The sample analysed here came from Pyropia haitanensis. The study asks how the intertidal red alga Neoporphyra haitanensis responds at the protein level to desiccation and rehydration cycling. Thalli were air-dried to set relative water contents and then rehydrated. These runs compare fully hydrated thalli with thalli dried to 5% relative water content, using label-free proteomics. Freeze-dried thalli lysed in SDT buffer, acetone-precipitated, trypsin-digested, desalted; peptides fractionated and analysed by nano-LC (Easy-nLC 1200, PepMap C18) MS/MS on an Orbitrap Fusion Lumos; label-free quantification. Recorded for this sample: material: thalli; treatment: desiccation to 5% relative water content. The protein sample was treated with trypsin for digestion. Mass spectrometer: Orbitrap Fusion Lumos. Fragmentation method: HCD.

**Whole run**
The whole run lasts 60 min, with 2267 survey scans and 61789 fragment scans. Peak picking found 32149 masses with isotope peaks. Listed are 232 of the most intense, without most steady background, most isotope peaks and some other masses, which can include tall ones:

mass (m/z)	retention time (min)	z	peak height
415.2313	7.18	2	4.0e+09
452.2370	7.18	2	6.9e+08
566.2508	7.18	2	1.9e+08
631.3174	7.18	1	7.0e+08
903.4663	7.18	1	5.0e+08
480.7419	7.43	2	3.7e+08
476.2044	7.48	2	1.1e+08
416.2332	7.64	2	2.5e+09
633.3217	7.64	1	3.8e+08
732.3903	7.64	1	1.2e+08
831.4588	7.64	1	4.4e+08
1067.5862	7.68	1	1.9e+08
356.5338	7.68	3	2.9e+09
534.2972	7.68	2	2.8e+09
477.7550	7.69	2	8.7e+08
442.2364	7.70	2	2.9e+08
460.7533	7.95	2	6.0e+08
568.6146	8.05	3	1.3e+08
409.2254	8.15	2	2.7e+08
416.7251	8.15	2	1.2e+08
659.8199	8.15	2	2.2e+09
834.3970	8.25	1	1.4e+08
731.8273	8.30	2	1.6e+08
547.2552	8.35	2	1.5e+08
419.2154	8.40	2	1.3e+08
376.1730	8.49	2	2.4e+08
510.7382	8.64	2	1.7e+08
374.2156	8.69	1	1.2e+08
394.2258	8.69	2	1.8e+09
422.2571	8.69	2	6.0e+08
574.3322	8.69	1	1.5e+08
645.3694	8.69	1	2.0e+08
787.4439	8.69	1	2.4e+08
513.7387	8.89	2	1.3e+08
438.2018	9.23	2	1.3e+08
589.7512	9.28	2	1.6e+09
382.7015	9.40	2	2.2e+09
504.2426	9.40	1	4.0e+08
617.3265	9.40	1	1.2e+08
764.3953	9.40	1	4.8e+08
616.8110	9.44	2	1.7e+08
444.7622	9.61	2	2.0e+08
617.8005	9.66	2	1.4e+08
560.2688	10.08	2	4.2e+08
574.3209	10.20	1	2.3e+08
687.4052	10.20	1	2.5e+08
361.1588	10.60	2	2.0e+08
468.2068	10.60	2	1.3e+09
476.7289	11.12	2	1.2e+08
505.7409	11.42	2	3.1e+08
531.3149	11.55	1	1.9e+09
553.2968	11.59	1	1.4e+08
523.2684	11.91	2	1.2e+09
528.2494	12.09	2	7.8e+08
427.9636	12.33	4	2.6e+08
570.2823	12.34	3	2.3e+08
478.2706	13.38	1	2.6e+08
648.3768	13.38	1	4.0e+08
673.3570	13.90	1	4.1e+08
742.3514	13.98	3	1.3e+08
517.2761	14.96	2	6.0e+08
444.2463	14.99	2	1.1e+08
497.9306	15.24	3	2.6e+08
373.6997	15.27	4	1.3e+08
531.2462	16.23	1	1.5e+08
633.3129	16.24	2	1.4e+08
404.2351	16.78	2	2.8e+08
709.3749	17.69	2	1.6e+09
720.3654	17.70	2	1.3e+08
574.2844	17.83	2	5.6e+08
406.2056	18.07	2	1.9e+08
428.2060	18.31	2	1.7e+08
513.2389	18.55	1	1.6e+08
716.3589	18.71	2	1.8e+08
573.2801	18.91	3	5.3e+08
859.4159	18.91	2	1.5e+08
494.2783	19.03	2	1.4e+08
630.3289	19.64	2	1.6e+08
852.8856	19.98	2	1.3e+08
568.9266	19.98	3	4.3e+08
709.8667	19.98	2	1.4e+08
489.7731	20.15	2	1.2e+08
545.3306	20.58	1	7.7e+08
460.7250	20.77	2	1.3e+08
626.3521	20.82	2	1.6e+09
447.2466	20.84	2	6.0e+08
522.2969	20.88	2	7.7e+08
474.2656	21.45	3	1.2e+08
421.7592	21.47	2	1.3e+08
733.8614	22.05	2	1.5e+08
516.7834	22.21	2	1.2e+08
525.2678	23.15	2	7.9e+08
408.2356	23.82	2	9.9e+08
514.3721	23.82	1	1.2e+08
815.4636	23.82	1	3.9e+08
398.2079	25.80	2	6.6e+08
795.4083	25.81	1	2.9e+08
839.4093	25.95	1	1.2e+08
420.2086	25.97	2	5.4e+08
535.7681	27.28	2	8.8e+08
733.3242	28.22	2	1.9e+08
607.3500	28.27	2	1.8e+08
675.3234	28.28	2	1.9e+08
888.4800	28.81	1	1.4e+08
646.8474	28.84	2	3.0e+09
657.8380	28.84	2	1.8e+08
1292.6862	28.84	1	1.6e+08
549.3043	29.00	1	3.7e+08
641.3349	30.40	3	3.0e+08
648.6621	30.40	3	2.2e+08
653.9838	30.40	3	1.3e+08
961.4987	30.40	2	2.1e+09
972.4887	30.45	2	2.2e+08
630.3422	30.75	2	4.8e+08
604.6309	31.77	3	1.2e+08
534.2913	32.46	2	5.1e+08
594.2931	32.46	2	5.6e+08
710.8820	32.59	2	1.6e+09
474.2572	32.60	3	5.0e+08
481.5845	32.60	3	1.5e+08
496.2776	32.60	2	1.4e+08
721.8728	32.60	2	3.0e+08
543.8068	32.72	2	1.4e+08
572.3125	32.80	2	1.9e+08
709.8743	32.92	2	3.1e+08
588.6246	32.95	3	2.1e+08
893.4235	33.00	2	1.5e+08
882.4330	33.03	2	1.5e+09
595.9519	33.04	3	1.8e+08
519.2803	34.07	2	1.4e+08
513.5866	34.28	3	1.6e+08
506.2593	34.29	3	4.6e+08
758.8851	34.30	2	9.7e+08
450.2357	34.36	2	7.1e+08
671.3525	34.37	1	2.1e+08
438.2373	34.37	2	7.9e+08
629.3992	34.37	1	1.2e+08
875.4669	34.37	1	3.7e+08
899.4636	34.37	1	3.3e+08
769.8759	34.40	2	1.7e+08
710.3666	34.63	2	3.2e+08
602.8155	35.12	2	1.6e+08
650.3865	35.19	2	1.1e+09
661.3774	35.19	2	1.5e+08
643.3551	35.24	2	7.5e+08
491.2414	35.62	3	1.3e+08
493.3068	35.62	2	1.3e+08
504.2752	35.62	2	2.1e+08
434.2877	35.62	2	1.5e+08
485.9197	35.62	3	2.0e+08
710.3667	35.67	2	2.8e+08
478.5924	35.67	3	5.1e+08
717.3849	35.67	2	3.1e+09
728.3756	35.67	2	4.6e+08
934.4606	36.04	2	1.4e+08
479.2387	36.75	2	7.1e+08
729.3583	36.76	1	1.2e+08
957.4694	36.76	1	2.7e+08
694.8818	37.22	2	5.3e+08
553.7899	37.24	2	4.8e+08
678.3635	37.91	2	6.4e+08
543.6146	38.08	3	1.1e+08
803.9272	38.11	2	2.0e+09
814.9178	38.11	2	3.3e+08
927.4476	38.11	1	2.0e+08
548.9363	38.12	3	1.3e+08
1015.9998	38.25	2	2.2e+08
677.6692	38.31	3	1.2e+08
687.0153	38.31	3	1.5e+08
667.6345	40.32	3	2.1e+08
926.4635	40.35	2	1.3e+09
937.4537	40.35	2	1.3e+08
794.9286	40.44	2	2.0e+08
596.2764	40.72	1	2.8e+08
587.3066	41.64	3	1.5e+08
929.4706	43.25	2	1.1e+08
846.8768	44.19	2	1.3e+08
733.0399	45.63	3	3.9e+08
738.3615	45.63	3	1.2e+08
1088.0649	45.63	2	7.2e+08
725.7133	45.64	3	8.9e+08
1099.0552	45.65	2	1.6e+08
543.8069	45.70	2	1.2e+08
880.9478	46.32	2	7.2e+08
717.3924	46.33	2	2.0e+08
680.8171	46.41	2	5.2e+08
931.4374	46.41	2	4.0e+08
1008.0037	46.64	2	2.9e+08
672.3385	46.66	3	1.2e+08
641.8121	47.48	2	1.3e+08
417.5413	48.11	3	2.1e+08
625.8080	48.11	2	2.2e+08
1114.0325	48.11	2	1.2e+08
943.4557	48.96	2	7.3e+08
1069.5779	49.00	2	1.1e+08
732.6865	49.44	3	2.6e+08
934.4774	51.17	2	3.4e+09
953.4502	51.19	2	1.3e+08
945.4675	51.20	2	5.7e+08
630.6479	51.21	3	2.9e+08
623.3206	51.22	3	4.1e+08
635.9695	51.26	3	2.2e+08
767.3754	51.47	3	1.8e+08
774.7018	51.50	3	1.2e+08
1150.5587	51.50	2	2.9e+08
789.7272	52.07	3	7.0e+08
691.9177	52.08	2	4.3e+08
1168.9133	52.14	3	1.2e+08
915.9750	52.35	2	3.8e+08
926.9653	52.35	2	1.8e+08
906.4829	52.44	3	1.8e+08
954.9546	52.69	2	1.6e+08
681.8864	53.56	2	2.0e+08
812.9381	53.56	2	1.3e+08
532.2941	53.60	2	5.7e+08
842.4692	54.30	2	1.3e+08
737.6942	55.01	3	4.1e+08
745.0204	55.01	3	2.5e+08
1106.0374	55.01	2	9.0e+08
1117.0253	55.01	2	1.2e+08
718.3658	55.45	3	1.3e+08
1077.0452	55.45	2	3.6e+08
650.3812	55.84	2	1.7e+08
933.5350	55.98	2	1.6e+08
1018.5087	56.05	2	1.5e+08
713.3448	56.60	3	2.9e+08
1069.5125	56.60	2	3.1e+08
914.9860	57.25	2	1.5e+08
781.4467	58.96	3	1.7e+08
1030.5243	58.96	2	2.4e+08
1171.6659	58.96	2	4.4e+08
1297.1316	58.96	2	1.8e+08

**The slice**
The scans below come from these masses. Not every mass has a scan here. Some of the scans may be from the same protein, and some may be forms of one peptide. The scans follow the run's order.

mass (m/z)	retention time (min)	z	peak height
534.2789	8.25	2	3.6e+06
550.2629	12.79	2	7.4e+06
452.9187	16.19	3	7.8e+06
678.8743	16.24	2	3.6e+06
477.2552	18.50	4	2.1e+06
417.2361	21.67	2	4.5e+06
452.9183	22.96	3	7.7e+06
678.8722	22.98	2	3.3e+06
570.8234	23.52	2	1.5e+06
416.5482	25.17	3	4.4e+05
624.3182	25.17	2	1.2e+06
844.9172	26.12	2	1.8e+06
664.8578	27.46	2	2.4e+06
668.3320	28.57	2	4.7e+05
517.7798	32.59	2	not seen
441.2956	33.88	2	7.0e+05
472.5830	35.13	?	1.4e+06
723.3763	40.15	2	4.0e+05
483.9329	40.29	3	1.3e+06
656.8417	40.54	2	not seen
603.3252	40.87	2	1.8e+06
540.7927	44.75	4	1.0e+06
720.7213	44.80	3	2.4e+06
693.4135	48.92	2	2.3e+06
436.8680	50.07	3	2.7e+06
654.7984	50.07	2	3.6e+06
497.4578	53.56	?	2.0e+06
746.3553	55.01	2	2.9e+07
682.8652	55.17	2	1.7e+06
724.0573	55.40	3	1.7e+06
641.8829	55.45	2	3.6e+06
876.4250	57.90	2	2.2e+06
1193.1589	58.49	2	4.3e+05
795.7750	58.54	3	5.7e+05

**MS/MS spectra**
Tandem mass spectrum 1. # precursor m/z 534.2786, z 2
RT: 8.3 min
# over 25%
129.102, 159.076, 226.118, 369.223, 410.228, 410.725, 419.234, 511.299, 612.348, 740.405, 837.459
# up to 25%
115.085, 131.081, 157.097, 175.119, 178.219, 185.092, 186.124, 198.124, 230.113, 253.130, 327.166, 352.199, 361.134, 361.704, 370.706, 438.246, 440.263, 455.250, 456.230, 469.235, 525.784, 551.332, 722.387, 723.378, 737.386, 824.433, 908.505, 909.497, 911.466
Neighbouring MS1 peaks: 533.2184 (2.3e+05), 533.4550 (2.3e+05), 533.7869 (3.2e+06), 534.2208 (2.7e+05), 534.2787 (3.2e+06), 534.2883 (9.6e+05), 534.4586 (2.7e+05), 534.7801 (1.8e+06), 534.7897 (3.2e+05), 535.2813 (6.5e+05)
Interpretation: GVSSGEIGKPH, secure
Peak labels:
129.102  a2
157.097  b2
226.118  b3-H2O
253.130  y2
361.134  internal-SSGE
438.246  y4
456.230  y9 2+
551.332  y5
737.386  y7
824.433  y8
911.466  y9

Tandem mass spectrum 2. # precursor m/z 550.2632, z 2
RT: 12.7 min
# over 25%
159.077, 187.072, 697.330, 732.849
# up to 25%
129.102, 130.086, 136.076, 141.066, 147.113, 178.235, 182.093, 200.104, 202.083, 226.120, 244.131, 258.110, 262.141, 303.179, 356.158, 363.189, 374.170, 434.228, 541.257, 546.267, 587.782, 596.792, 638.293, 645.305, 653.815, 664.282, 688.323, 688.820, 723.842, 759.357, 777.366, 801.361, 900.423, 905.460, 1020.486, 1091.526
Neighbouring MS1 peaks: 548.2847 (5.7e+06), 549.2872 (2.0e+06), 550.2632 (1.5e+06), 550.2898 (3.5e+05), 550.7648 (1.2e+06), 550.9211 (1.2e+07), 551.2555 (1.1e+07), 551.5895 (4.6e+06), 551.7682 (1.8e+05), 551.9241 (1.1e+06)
Interpretation: QAVYGYDQR, probable
Peak labels:
136.076  immonium Y
182.093  b2-H2O
200.104  b2
303.179  y2
541.257  parent-H2O 2+
638.293  y5
801.361  y6
900.423  y7

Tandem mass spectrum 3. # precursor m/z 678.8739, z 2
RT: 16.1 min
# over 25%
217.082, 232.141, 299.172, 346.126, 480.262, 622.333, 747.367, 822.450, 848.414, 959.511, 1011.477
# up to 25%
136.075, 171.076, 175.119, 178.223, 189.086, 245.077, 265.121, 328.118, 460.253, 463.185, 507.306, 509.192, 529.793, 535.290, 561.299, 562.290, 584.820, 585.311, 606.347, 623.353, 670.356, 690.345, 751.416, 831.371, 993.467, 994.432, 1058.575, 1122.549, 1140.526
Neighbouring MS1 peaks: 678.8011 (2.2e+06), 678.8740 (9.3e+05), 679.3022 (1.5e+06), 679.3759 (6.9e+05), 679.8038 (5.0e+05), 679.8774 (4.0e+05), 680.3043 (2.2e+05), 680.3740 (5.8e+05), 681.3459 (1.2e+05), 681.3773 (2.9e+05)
Interpretation: IGQVHATNITFR, secure
Peak labels:
175.119  y1
299.172  b3
480.262  y8 2+
507.306  a5
529.793  y9 2+
535.290  b5
584.820  y10-H2O 2+
585.311  y10-NH3 2+
606.347  b6
622.333  y11 2+
670.356  parent-NH3 2+
690.345  b7-NH3
751.416  y6
822.450  y7
959.511  y8
1058.575  y9

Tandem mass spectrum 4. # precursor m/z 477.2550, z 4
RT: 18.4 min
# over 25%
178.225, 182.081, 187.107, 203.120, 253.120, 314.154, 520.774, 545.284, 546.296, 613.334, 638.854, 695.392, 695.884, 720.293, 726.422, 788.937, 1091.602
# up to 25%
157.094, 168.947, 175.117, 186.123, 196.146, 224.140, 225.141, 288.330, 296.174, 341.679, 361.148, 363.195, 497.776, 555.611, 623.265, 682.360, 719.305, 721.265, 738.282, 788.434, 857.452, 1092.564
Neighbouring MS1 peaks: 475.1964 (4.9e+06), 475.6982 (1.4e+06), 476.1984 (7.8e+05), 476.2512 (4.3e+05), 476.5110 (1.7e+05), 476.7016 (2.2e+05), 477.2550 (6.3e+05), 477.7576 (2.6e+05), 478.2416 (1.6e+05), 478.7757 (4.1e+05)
Interpretation: GVSSGEIGKPHMLHITSR, secure
Peak labels:
175.117  y1
363.195  y3
546.296  y9 2+
613.334  y5
638.854  y11 2+
695.392  y12 2+
726.422  y6
788.434  y14 2+
788.937  y14 2+ iso1
857.452  y7

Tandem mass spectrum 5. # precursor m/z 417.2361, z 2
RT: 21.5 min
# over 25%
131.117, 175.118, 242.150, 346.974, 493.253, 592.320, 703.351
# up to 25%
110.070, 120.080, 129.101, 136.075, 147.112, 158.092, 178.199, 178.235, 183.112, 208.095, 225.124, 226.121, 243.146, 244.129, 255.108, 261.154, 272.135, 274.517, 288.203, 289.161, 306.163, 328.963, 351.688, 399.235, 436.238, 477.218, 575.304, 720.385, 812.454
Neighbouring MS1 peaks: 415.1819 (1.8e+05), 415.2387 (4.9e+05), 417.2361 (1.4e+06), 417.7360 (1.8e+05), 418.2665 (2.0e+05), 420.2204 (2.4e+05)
Interpretation: LQVGFNR, secure
Peak labels:
120.080  immonium F
158.092  y1-NH3
175.118  y1
225.124  b2-NH3
242.150  b2
272.135  y2-NH3
289.161  y2
436.238  y3
493.253  y4
575.304  y5-NH3
592.320  y5
703.351  y6-NH3
720.385  y6

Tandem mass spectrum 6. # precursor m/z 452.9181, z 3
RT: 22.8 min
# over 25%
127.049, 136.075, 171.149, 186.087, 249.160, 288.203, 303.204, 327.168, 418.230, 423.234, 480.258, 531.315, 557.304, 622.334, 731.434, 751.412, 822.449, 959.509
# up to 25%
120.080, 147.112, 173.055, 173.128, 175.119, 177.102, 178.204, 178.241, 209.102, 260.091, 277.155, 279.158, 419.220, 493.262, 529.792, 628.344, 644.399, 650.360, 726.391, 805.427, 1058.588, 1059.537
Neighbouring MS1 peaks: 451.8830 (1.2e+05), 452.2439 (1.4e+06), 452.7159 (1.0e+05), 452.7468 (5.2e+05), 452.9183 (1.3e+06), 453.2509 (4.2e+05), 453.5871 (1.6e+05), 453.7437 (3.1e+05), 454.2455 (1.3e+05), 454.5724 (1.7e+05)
Same neutral mass as scan 3, in a different charge state, but 7 min later. The peaks in common include that scan's y1, y6, y7, y8, y8 2+, y9 2+ and y11 2+.
Interpretation: IGQVHATNITFR, secure
Peak labels:
120.080  immonium F
175.119  y1
423.234  y3
480.258  y8 2+
529.792  y9 2+
622.334  y11 2+
650.360  y5
751.412  y6
805.427  y7-NH3
822.449  y7
959.509  y8
Probably mixed in: GDSLIDGVK, charge 2, m/z 452.24; its peaks: y1 147.112, b2 173.055, b3 260.091, y3 303.204, y4 418.230, y5 531.315, y6 644.399, y7 731.434

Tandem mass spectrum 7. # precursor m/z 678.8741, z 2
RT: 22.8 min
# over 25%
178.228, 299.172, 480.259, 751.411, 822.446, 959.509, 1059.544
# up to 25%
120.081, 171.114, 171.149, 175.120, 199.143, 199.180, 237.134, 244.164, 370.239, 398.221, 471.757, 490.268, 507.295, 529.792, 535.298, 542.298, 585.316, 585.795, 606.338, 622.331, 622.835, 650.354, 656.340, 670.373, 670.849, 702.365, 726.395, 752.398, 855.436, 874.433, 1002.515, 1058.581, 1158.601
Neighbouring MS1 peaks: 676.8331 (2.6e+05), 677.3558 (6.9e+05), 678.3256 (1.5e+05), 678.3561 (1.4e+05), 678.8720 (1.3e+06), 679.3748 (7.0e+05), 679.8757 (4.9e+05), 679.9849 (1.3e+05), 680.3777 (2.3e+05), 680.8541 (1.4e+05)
The same precursor as scan 3, but 7 min later. Shared peaks include that scan's y1, y6, y7, y8, y8 2+, y9, y9 2+ and y11 2+.
Interpretation: IGQVHATNITFR, secure
Peak labels:
120.081  immonium F
171.114  b2
175.120  y1
237.134  internal-VH
299.172  b3
480.259  y8 2+
529.792  y9 2+
535.298  b5
585.316  y10-NH3 2+
606.338  b6
622.331  y11 2+
622.835  y11 2+ iso1
751.411  y6
822.446  y7
959.509  y8
1058.581  y9

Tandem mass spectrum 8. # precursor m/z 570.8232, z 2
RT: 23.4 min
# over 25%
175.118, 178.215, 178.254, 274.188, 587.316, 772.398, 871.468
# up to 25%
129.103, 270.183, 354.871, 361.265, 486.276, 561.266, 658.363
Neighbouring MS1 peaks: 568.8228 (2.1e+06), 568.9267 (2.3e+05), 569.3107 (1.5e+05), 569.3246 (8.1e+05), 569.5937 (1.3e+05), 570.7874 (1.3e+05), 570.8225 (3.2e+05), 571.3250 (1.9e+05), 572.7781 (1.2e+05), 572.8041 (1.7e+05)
Interpretation: LGVVNATPDVR, secure
Peak labels:
175.118  y1
270.183  b3
274.188  y2
486.276  y4
587.316  y5
658.363  y6
772.398  y7
871.468  y8

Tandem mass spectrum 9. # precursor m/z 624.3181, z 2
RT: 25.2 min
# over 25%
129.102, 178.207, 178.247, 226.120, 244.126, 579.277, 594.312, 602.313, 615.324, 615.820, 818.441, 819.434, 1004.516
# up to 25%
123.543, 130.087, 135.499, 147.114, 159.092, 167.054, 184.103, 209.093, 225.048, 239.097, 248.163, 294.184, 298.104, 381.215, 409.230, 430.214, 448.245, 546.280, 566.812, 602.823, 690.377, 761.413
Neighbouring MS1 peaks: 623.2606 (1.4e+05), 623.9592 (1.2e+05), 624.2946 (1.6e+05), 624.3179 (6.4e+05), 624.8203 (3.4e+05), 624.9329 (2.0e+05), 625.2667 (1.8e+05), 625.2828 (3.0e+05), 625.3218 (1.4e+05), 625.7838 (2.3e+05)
Interpretation: DKWGALEEATK, secure
Peak labels:
130.087  y1-NH3
147.114  y1
159.092  immonium W
226.120  b2-H2O
248.163  y2
381.215  y7 2+
430.214  b3
448.245  y4
566.812  y10 2+
615.324  parent-H2O 2+
615.820  parent-NH3 2+
690.377  y6
761.413  y7
818.441  y8
1004.516  y9

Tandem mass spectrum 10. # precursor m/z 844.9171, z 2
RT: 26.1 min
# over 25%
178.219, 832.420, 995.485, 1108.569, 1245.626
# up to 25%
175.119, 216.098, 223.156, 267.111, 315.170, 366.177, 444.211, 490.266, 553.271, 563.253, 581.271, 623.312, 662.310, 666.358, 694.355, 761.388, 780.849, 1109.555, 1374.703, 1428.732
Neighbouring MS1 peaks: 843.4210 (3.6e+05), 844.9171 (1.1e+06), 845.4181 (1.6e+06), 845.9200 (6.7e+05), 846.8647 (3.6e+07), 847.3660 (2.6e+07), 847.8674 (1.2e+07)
Interpretation: no peptide assigned

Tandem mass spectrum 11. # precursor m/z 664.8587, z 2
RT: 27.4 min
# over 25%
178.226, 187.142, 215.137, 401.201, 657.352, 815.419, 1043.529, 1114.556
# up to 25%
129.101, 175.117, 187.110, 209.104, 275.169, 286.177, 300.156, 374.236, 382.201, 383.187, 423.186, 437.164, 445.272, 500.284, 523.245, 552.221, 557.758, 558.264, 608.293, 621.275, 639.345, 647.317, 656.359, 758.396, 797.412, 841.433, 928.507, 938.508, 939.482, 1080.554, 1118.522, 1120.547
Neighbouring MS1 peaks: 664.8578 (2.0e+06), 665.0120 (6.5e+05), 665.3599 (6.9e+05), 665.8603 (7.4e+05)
Interpretation: TLADIGTPDAVGAK, secure
Peak labels:
129.101  y1-H2O
187.142  a2
215.137  b2
275.169  y3
286.177  b3
300.156  internal-LAD
374.236  y4
383.187  b4-H2O
401.201  b4
445.272  y5
639.345  y7-H2O
657.352  y7
758.396  y8
797.412  y9-H2O
815.419  y9
928.507  y10
1043.529  y11
1114.556  y12

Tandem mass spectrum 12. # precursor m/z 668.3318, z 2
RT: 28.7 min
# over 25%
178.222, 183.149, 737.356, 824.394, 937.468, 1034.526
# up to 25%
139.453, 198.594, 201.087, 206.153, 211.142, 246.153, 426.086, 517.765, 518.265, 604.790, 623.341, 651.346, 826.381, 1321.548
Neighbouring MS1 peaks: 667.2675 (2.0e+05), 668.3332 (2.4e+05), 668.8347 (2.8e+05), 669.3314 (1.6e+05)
Interpretation: EATPLSGSFAEAR, secure
Peak labels:
183.149  internal-PL-CO
201.087  b2
211.142  internal-PL
246.153  y2
517.765  y10 2+
518.265  y10 2+ iso1
737.356  y7
824.394  y8
937.468  y9
1034.526  y10

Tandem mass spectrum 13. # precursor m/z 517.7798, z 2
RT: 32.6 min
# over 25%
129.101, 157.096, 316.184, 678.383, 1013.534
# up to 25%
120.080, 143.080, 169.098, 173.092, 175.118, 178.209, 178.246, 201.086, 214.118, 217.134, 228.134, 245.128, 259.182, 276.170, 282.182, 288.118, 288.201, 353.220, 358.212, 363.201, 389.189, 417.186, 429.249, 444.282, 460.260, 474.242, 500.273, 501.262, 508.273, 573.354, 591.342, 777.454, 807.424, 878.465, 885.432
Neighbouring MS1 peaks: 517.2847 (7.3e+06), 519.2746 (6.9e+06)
Interpretation: GVAESFKPSL, secure
Peak labels:
120.080  immonium F
129.101  a2
157.096  b2
173.092  internal-AE-CO
201.086  internal-AE
228.134  b3
276.170  internal-FK
288.118  internal-AES
316.184  y3
363.201  internal-SFK
444.282  y4
591.342  y5
678.383  y6
807.424  y7
878.465  y8
885.432  b9-H2O

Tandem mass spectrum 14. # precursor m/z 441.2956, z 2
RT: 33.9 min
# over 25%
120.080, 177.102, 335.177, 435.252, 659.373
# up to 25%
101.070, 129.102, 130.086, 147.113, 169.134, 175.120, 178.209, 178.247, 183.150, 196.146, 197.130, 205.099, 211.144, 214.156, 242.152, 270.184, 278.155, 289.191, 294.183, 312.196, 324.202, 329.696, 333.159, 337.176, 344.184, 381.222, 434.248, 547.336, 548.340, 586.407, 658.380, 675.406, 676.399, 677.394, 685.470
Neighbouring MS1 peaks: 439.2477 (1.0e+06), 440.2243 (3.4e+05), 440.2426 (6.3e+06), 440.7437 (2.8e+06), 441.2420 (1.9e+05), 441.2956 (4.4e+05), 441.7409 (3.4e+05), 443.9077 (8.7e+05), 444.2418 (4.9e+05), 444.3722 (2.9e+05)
Interpretation: PVVIALAAK, outside chance
Peak labels:
129.102  y1-H2O
130.086  y1-NH3
147.113  y1
169.134  a2
197.130  b2
289.191  y3
685.470  y7

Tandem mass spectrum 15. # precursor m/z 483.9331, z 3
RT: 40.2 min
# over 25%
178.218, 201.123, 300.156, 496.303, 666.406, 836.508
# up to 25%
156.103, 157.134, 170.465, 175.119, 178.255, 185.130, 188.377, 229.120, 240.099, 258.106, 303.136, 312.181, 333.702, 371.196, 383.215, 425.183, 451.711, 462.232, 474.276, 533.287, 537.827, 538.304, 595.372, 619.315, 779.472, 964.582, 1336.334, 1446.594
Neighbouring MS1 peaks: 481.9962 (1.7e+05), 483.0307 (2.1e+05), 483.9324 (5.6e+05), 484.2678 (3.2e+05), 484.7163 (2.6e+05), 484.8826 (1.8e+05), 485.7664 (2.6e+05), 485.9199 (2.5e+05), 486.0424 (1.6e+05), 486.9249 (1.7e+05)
Interpretation: DIEQQGLAVLAHR, secure
Peak labels:
157.134  internal-LA-CO
175.119  y1
185.130  internal-LA
201.123  a2
229.120  b2
312.181  y2
333.702  y6 2+
371.196  internal-IEQ
383.215  y3
474.276  y9-NH3 2+
496.303  y4
538.304  y10-NH3 2+
595.372  y5
666.406  y6
836.508  y8
964.582  y9

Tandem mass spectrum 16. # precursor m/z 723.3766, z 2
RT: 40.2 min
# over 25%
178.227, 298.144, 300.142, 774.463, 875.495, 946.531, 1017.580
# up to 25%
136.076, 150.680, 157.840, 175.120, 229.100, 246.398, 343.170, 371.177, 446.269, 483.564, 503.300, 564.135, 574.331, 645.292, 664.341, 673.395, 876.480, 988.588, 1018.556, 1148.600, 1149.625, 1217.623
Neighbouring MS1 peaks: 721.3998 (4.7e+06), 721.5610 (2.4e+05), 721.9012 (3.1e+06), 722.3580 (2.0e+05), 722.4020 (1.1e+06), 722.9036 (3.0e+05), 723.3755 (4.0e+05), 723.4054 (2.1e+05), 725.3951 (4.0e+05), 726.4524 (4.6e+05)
Interpretation: [+42.0106]-SAPMAATTVAGAVTR, secure
Peak labels:
175.120  y1
229.100  internal-PM
298.144  b3
371.177  internal-APMA
446.269  y4
503.300  y5
574.331  y6
673.395  y7
875.495  y9
946.531  y10
1017.580  y11
1148.600  y12

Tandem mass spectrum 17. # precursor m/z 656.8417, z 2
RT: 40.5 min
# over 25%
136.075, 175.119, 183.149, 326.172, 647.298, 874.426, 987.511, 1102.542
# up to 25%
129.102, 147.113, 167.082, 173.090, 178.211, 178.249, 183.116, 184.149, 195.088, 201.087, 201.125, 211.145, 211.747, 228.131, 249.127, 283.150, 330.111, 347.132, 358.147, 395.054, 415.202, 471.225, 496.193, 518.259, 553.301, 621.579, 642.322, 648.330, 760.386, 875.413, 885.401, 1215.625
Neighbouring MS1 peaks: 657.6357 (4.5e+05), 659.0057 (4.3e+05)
Interpretation: PIDLNLEEVDR, secure
Peak labels:
175.119  y1
183.149  a2
211.145  b2
326.172  b3
518.259  y4
553.301  b5
647.298  y5
648.330  parent-NH3 2+
760.386  y6
874.426  y7
987.511  y8
1102.542  y9
1215.625  y10

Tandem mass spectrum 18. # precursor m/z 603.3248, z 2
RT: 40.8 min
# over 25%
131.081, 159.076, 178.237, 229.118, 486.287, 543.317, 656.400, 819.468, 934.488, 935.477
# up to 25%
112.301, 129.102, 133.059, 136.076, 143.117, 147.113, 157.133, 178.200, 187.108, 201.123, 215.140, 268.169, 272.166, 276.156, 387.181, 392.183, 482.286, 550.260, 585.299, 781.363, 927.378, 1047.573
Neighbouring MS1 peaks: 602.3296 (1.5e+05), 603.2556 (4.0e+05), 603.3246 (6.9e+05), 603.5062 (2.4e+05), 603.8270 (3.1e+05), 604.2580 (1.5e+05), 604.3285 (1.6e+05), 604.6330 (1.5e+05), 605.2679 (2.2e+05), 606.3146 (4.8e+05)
Interpretation: SALDYIGPLEK, secure
Peak labels:
129.102  y1-H2O
131.081  a2
136.076  immonium Y
147.113  y1
159.076  b2
201.123  internal-LD-CO
229.118  internal-LD
276.156  y2
387.181  b4
392.183  internal-LDY
486.287  y4
543.317  y5
550.260  b5
656.400  y6
819.468  y7
934.488  y8
1047.573  y9

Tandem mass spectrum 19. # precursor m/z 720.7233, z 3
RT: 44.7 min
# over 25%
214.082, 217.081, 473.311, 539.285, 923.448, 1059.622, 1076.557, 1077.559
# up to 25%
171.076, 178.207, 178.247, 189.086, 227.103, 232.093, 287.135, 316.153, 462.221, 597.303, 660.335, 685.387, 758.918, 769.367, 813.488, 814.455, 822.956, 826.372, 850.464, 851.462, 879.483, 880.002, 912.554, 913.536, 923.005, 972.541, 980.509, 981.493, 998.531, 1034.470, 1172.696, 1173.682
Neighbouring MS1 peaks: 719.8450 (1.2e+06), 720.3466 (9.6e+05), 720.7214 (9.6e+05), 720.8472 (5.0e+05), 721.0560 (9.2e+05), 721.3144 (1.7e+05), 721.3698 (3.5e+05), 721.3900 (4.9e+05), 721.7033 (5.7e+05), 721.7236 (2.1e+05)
Interpretation: SELALEDDLIFVKPDPTKK with an M+2 precursor, probable
Peak labels:
189.086  a2
217.081  b2
473.311  y4
539.285  internal-PDPTK
685.387  y6
813.488  y7
822.956  y14 2+
879.483  y15 2+
912.554  y8
1059.622  y9
1172.696  y10

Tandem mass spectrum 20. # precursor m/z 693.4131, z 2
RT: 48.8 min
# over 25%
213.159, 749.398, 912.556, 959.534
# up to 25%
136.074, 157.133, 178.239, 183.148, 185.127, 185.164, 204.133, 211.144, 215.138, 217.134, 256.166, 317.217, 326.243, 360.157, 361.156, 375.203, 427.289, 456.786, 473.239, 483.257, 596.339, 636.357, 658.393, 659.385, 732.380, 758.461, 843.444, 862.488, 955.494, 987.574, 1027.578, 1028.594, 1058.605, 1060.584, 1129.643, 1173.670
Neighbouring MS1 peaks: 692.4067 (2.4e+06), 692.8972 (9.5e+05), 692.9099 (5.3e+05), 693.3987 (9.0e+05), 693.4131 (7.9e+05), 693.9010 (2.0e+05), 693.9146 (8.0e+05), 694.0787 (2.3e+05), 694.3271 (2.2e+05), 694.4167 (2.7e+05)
Interpretation: IVLTPIPLNYSR, probable
Peak labels:
136.074  immonium Y
185.164  a2
213.159  b2
326.243  b3
375.203  y6 2+
427.289  b4
749.398  y6
862.488  y7
959.534  y8
1060.584  y9
1173.670  y10
Probably mixed in: IPFDPGQSIILGK, charge 2, m/z 692.90; its peaks: y2 204.133, b2 211.144, y3 317.217, b4 473.239, y9 912.556, b9 955.494, y10 1027.578

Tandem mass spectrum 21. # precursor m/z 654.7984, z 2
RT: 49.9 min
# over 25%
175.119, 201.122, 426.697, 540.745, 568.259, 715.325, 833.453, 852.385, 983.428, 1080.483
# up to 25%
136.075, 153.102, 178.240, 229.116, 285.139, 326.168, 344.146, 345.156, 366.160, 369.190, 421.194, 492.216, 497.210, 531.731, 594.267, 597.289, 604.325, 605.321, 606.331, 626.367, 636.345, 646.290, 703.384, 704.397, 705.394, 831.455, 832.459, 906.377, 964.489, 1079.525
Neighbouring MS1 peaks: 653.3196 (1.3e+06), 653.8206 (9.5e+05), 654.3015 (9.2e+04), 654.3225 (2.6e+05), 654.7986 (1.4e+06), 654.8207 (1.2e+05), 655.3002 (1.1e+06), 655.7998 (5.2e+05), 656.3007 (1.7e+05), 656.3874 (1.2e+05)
Interpretation: DLPMHFFMDR, secure
Peak labels:
175.119  y1
201.122  a2
229.116  b2
326.168  b3
366.160  internal-PMH
421.194  y3
426.697  y6 2+
492.216  y7 2+
531.731  y8-H2O 2+
540.745  y8 2+
568.259  y4
594.267  b5
597.289  y9 2+
646.290  parent-NH3 2+
715.325  y5
852.385  y6
983.428  y7
1080.483  y8

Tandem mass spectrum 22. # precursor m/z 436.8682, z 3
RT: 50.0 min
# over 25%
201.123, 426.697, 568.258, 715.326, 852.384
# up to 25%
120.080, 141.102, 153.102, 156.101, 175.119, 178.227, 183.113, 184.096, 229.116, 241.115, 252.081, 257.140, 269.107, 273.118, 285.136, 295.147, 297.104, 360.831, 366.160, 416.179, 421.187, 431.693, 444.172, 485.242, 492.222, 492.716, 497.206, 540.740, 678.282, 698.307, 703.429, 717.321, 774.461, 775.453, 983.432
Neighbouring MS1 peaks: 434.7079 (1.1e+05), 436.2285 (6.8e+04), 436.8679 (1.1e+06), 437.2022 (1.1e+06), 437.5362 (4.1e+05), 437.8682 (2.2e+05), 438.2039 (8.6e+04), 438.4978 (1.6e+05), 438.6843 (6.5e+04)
Same neutral mass as scan 21, in a different charge state and at about the same time. The peaks in common include that scan's y3, y4, y5, y6, y6 2+, y7, y7 2+ and y8 2+.
Interpretation: DLPMHFFMDR, secure
Peak labels:
120.080  immonium F
175.119  y1
201.123  a2
229.116  b2
257.140  internal-HF-CO
269.107  internal-MH
273.118  y2-NH3
285.136  internal-HF
295.147  internal-FF
360.831  y8 3+
366.160  internal-PMH
416.179  internal-MHF
421.187  y3
426.697  y6 2+
492.222  y7 2+
540.740  y8 2+
568.258  y4
698.307  y5-NH3
715.326  y5
852.384  y6
983.432  y7

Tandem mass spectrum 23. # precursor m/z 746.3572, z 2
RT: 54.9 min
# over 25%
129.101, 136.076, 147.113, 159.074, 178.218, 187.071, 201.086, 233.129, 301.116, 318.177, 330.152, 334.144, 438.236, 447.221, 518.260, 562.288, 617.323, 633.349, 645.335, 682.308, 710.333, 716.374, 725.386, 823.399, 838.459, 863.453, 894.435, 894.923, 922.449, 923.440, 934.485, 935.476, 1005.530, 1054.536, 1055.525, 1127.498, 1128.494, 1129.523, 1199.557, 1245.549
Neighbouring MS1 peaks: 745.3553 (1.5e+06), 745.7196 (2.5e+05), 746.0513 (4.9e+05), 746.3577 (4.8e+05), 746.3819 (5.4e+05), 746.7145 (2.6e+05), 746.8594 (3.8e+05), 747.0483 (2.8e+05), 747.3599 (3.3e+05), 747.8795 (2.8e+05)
Interpretation: ANDWAAFAPMLER, probable
Peak labels:
301.116  b3
645.335  y5
716.374  y6
863.453  y7
934.485  y8
1005.530  y9

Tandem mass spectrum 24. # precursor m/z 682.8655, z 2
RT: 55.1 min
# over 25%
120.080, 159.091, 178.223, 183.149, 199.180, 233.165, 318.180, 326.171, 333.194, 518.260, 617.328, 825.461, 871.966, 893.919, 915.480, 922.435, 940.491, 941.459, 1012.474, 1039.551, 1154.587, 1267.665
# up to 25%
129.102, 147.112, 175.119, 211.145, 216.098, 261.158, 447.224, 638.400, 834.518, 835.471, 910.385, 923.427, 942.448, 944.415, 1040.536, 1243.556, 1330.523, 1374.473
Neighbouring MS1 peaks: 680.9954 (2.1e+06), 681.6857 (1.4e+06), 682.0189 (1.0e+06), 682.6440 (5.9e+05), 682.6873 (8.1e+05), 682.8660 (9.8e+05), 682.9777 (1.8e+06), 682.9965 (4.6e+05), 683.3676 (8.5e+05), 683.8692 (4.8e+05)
Interpretation: PLDVDGYVAFLR, secure
Peak labels:
120.080  immonium F
175.119  y1
183.149  a2
211.145  b2
318.180  internal-VAF
326.171  b3
825.461  y7
940.491  y8
1039.551  y9
1154.587  y10
1267.665  y11

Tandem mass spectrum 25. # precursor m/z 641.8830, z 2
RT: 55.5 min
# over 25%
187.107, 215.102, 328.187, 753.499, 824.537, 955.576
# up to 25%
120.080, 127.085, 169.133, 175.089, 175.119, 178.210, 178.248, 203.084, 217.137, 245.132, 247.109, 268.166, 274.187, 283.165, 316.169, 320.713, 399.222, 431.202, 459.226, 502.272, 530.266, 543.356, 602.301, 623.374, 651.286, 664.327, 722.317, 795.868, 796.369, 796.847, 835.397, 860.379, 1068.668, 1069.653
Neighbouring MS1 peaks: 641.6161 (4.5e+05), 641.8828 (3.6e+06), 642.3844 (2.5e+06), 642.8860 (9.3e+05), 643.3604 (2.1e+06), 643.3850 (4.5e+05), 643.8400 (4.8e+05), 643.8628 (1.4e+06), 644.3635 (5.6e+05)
Interpretation: DVLMALPVAVVR, secure
Peak labels:
175.089  internal-MA-CO
175.119  y1
187.107  a2
203.084  internal-MA
215.102  b2
217.137  internal-LM-CO
245.132  internal-LM
268.166  internal-PVA
274.187  y2
316.169  internal-LMA
320.713  y6 2+
328.187  b3
459.226  b4
502.272  a5
530.266  b5
543.356  y5
753.499  y7
824.537  y8
955.576  y9
1068.668  y10

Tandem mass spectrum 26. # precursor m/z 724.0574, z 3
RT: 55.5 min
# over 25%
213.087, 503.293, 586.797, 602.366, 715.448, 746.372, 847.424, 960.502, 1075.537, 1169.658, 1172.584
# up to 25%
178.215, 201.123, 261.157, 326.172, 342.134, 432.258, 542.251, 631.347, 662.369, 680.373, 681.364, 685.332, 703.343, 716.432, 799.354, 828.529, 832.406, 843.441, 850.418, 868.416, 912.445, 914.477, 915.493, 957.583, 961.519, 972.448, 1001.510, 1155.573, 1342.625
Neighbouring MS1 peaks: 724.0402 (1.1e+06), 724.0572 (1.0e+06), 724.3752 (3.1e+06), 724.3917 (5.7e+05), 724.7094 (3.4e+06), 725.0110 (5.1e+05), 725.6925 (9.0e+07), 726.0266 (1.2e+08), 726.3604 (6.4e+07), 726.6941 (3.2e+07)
Interpretation: VHSVGSLYASPDELLVAVTGR, secure
Peak labels:
342.134  internal-PDE
432.258  y4
503.293  y5
602.366  y6
662.369  b7-H2O
680.373  b7
715.448  y7
828.529  y8
843.441  b8
914.477  b9
915.493  y18-NH3 2+
957.583  y9
1001.510  b10
1169.658  y11
1342.625  b13

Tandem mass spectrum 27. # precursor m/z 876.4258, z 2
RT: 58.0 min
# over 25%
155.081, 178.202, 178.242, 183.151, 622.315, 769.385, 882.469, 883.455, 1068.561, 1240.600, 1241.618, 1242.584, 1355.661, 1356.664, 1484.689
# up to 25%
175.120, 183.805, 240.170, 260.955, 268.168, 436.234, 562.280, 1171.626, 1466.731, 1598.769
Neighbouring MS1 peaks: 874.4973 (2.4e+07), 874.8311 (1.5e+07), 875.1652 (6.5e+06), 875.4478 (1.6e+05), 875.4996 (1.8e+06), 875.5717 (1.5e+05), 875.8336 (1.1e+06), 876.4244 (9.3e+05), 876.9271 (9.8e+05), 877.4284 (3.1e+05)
Interpretation: GPIEDGDSVLFWNFR, secure
Peak labels:
155.081  b2
175.120  y1
240.170  a3
268.168  b3
436.234  y3
622.315  y4
769.385  y5
882.469  y6
1068.561  y8
1355.661  y11
1356.664  y11 iso1
1484.689  y12

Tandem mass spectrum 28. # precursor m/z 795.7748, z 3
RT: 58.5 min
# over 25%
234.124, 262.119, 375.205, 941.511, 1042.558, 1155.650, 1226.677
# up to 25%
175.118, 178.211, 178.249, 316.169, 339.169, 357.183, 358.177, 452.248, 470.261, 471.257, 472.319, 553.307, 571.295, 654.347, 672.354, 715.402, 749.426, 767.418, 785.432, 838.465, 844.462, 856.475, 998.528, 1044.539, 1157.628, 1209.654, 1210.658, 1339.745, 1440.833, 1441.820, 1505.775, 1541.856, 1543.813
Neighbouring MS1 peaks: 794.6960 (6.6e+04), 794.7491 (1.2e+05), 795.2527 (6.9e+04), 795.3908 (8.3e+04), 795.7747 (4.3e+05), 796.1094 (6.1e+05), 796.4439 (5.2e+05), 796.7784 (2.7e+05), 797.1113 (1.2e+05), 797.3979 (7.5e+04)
Interpretation: NFIPSATLTTLAITPENEALLR, secure
Peak labels:
175.118  y1
234.124  a2
262.119  b2
358.177  b3-NH3
375.205  b3
470.261  internal-PSATL
471.257  y8 2+
472.319  y4
715.402  y6
844.462  b8
941.511  y8
1042.558  y9
1155.650  y10
1209.654  y11-NH3
1210.658  y11-NH3 iso1
1226.677  y11
1339.745  y12
1440.833  y13
1541.856  b15

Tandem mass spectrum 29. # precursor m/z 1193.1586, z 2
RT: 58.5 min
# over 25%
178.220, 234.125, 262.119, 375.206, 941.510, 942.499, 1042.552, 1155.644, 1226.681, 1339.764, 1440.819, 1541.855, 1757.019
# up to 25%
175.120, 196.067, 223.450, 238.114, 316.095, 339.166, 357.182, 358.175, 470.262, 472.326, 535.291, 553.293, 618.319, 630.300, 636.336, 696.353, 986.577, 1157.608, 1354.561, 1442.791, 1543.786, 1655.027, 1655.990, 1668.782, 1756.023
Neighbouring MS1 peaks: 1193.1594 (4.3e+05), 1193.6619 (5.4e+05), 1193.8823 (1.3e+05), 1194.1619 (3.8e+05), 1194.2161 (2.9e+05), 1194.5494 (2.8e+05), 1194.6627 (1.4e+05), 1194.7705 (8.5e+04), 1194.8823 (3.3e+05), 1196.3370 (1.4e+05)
Same neutral mass as scan 28, at another charge and at about the same time. Shared peaks include scan 28's y1, y4, y8, y9, y10, y11, y12 and y13.
Interpretation: NFIPSATLTTLAITPENEALLR, secure
Peak labels:
175.120  y1
234.125  a2
262.119  b2
358.175  b3-NH3
375.206  b3
470.262  internal-PSATL
472.326  y4
941.510  y8
1042.552  y9
1155.644  y10
1226.681  y11
1339.764  y12
1440.819  y13
1541.855  b15

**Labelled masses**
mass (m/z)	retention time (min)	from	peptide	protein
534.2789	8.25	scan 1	GVSSGEIGKPH	Uncharacterized protein (A0ACC3CA53)
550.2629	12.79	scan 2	QAVYGYDQR	Uncharacterized protein (A0ACC3CA53)
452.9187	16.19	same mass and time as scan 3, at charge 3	IGQVHATNITFR	Uncharacterized protein (A0ACC3CA53)
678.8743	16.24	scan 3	IGQVHATNITFR	Uncharacterized protein (A0ACC3CA53)
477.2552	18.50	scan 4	GVSSGEIGKPHMLHITSR	Uncharacterized protein (A0ACC3CA53)
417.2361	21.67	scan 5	LQVGFNR	Uncharacterized protein (A0ACC3CA53)
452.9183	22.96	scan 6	IGQVHATNITFR	Uncharacterized protein (A0ACC3CA53)
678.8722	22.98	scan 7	IGQVHATNITFR	Uncharacterized protein (A0ACC3CA53)
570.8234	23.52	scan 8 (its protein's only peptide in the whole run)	LGVVNATPDVR	Uncharacterized protein (A0ACC3BWH4) (rests on one peptide)
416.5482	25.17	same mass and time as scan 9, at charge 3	DKWGALEEATK	Uncharacterized protein (A0ACC3BW54)
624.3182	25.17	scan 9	DKWGALEEATK	Uncharacterized protein (A0ACC3BW54)
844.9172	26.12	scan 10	unknown	-
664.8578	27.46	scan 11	TLADIGTPDAVGAK	Uncharacterized protein (A0ACC3CF73)
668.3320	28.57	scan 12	EATPLSGSFAEAR	Uncharacterized protein (A0ACC3CIR3)
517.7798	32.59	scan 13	GVAESFKPSL	Uncharacterized protein (A0ACC3CF73)
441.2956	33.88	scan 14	PVVIALAAK (only a guess)	Uncharacterized protein (A0ACC3CA53), if the peptide is right
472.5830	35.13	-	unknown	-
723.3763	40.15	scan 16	[+42.0106]-SAPMAATTVAGAVTR	Uncharacterized protein (A0ACC3CIR3)
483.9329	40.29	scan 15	DIEQQGLAVLAHR	Uncharacterized protein (A0ACC3BLP7)
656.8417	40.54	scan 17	PIDLNLEEVDR	Uncharacterized protein (A0ACC3CA53)
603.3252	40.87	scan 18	SALDYIGPLEK	Uncharacterized protein (A0ACC3C7Q0)
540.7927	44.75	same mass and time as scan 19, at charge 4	SELALEDDLIFVKPDPTKK with an M+2 precursor	Uncharacterized protein (A0ACC3CA53)
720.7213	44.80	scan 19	SELALEDDLIFVKPDPTKK with an M+2 precursor	Uncharacterized protein (A0ACC3CA53)
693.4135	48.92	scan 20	IVLTPIPLNYSR	Uncharacterized protein (A0ACC3BLP7)
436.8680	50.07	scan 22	DLPMHFFMDR	Uncharacterized protein (A0ACC3CA53)
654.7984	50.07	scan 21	DLPMHFFMDR	Uncharacterized protein (A0ACC3CA53)
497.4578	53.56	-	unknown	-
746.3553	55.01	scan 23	ANDWAAFAPMLER	Uncharacterized protein (A0ACC3CIN7)
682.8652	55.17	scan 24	PLDVDGYVAFLR	Uncharacterized protein (A0ACC3CIN7)
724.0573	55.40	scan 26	VHSVGSLYASPDELLVAVTGR	Uncharacterized protein (A0ACC3CIN7)
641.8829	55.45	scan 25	DVLMALPVAVVR	Uncharacterized protein (A0ACC3BW54)
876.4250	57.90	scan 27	GPIEDGDSVLFWNFR	Uncharacterized protein (A0ACC3C7Q0)
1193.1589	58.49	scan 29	NFIPSATLTTLAITPENEALLR	Uncharacterized protein (A0ACC3BKC3)
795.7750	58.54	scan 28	NFIPSATLTTLAITPENEALLR	Uncharacterized protein (A0ACC3BKC3)

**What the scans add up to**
- Scans 1, 2, 3, 4, 5, 6, 7, 17, 19, 21 and 22: 8 peptides of Uncharacterized protein (I4F81_009572, A0ACC3CA53, Pyropia yezoensis). These scans cover residues 61-79, 91-102, 174-184, 196-202, 214-231, 310-318 and 349-358 of its 426 residues. Scan 14 may belong here too.
- Scans 9 and 25: 2 peptides of Uncharacterized protein (I4F81_004731, A0ACC3BW54, Pyropia yezoensis). These scans cover residues 12-23 and 237-247 of its 259 residues.
- Scans 11 and 13: 2 peptides of Uncharacterized protein (I4F81_011314, A0ACC3CF73, Pyropia yezoensis). These scans cover residues 144-157 and 223-232 of its 232 residues.
- Scans 12 and 16: 2 peptides of Uncharacterized protein (I4F81_012515, A0ACC3CIR3, Pyropia yezoensis). These scans cover residues 2-16 and 37-49 of its 169 residues.
- Scans 15 and 20: 2 peptides of Uncharacterized protein (I4F81_001442, A0ACC3BLP7, Pyropia yezoensis). These scans cover residues 524-535 and 604-616 of its 643 residues.
- Scans 18 and 27: 2 peptides of Uncharacterized protein (I4F81_008770, A0ACC3C7Q0, Pyropia yezoensis). These scans cover residues 190-200 and 289-303 of its 588 residues.
- Scans 23, 24 and 26: 3 peptides of Uncharacterized protein (I4F81_012194, A0ACC3CIN7, Pyropia yezoensis). These scans cover residues 200-212 and 541-573 of its 585 residues.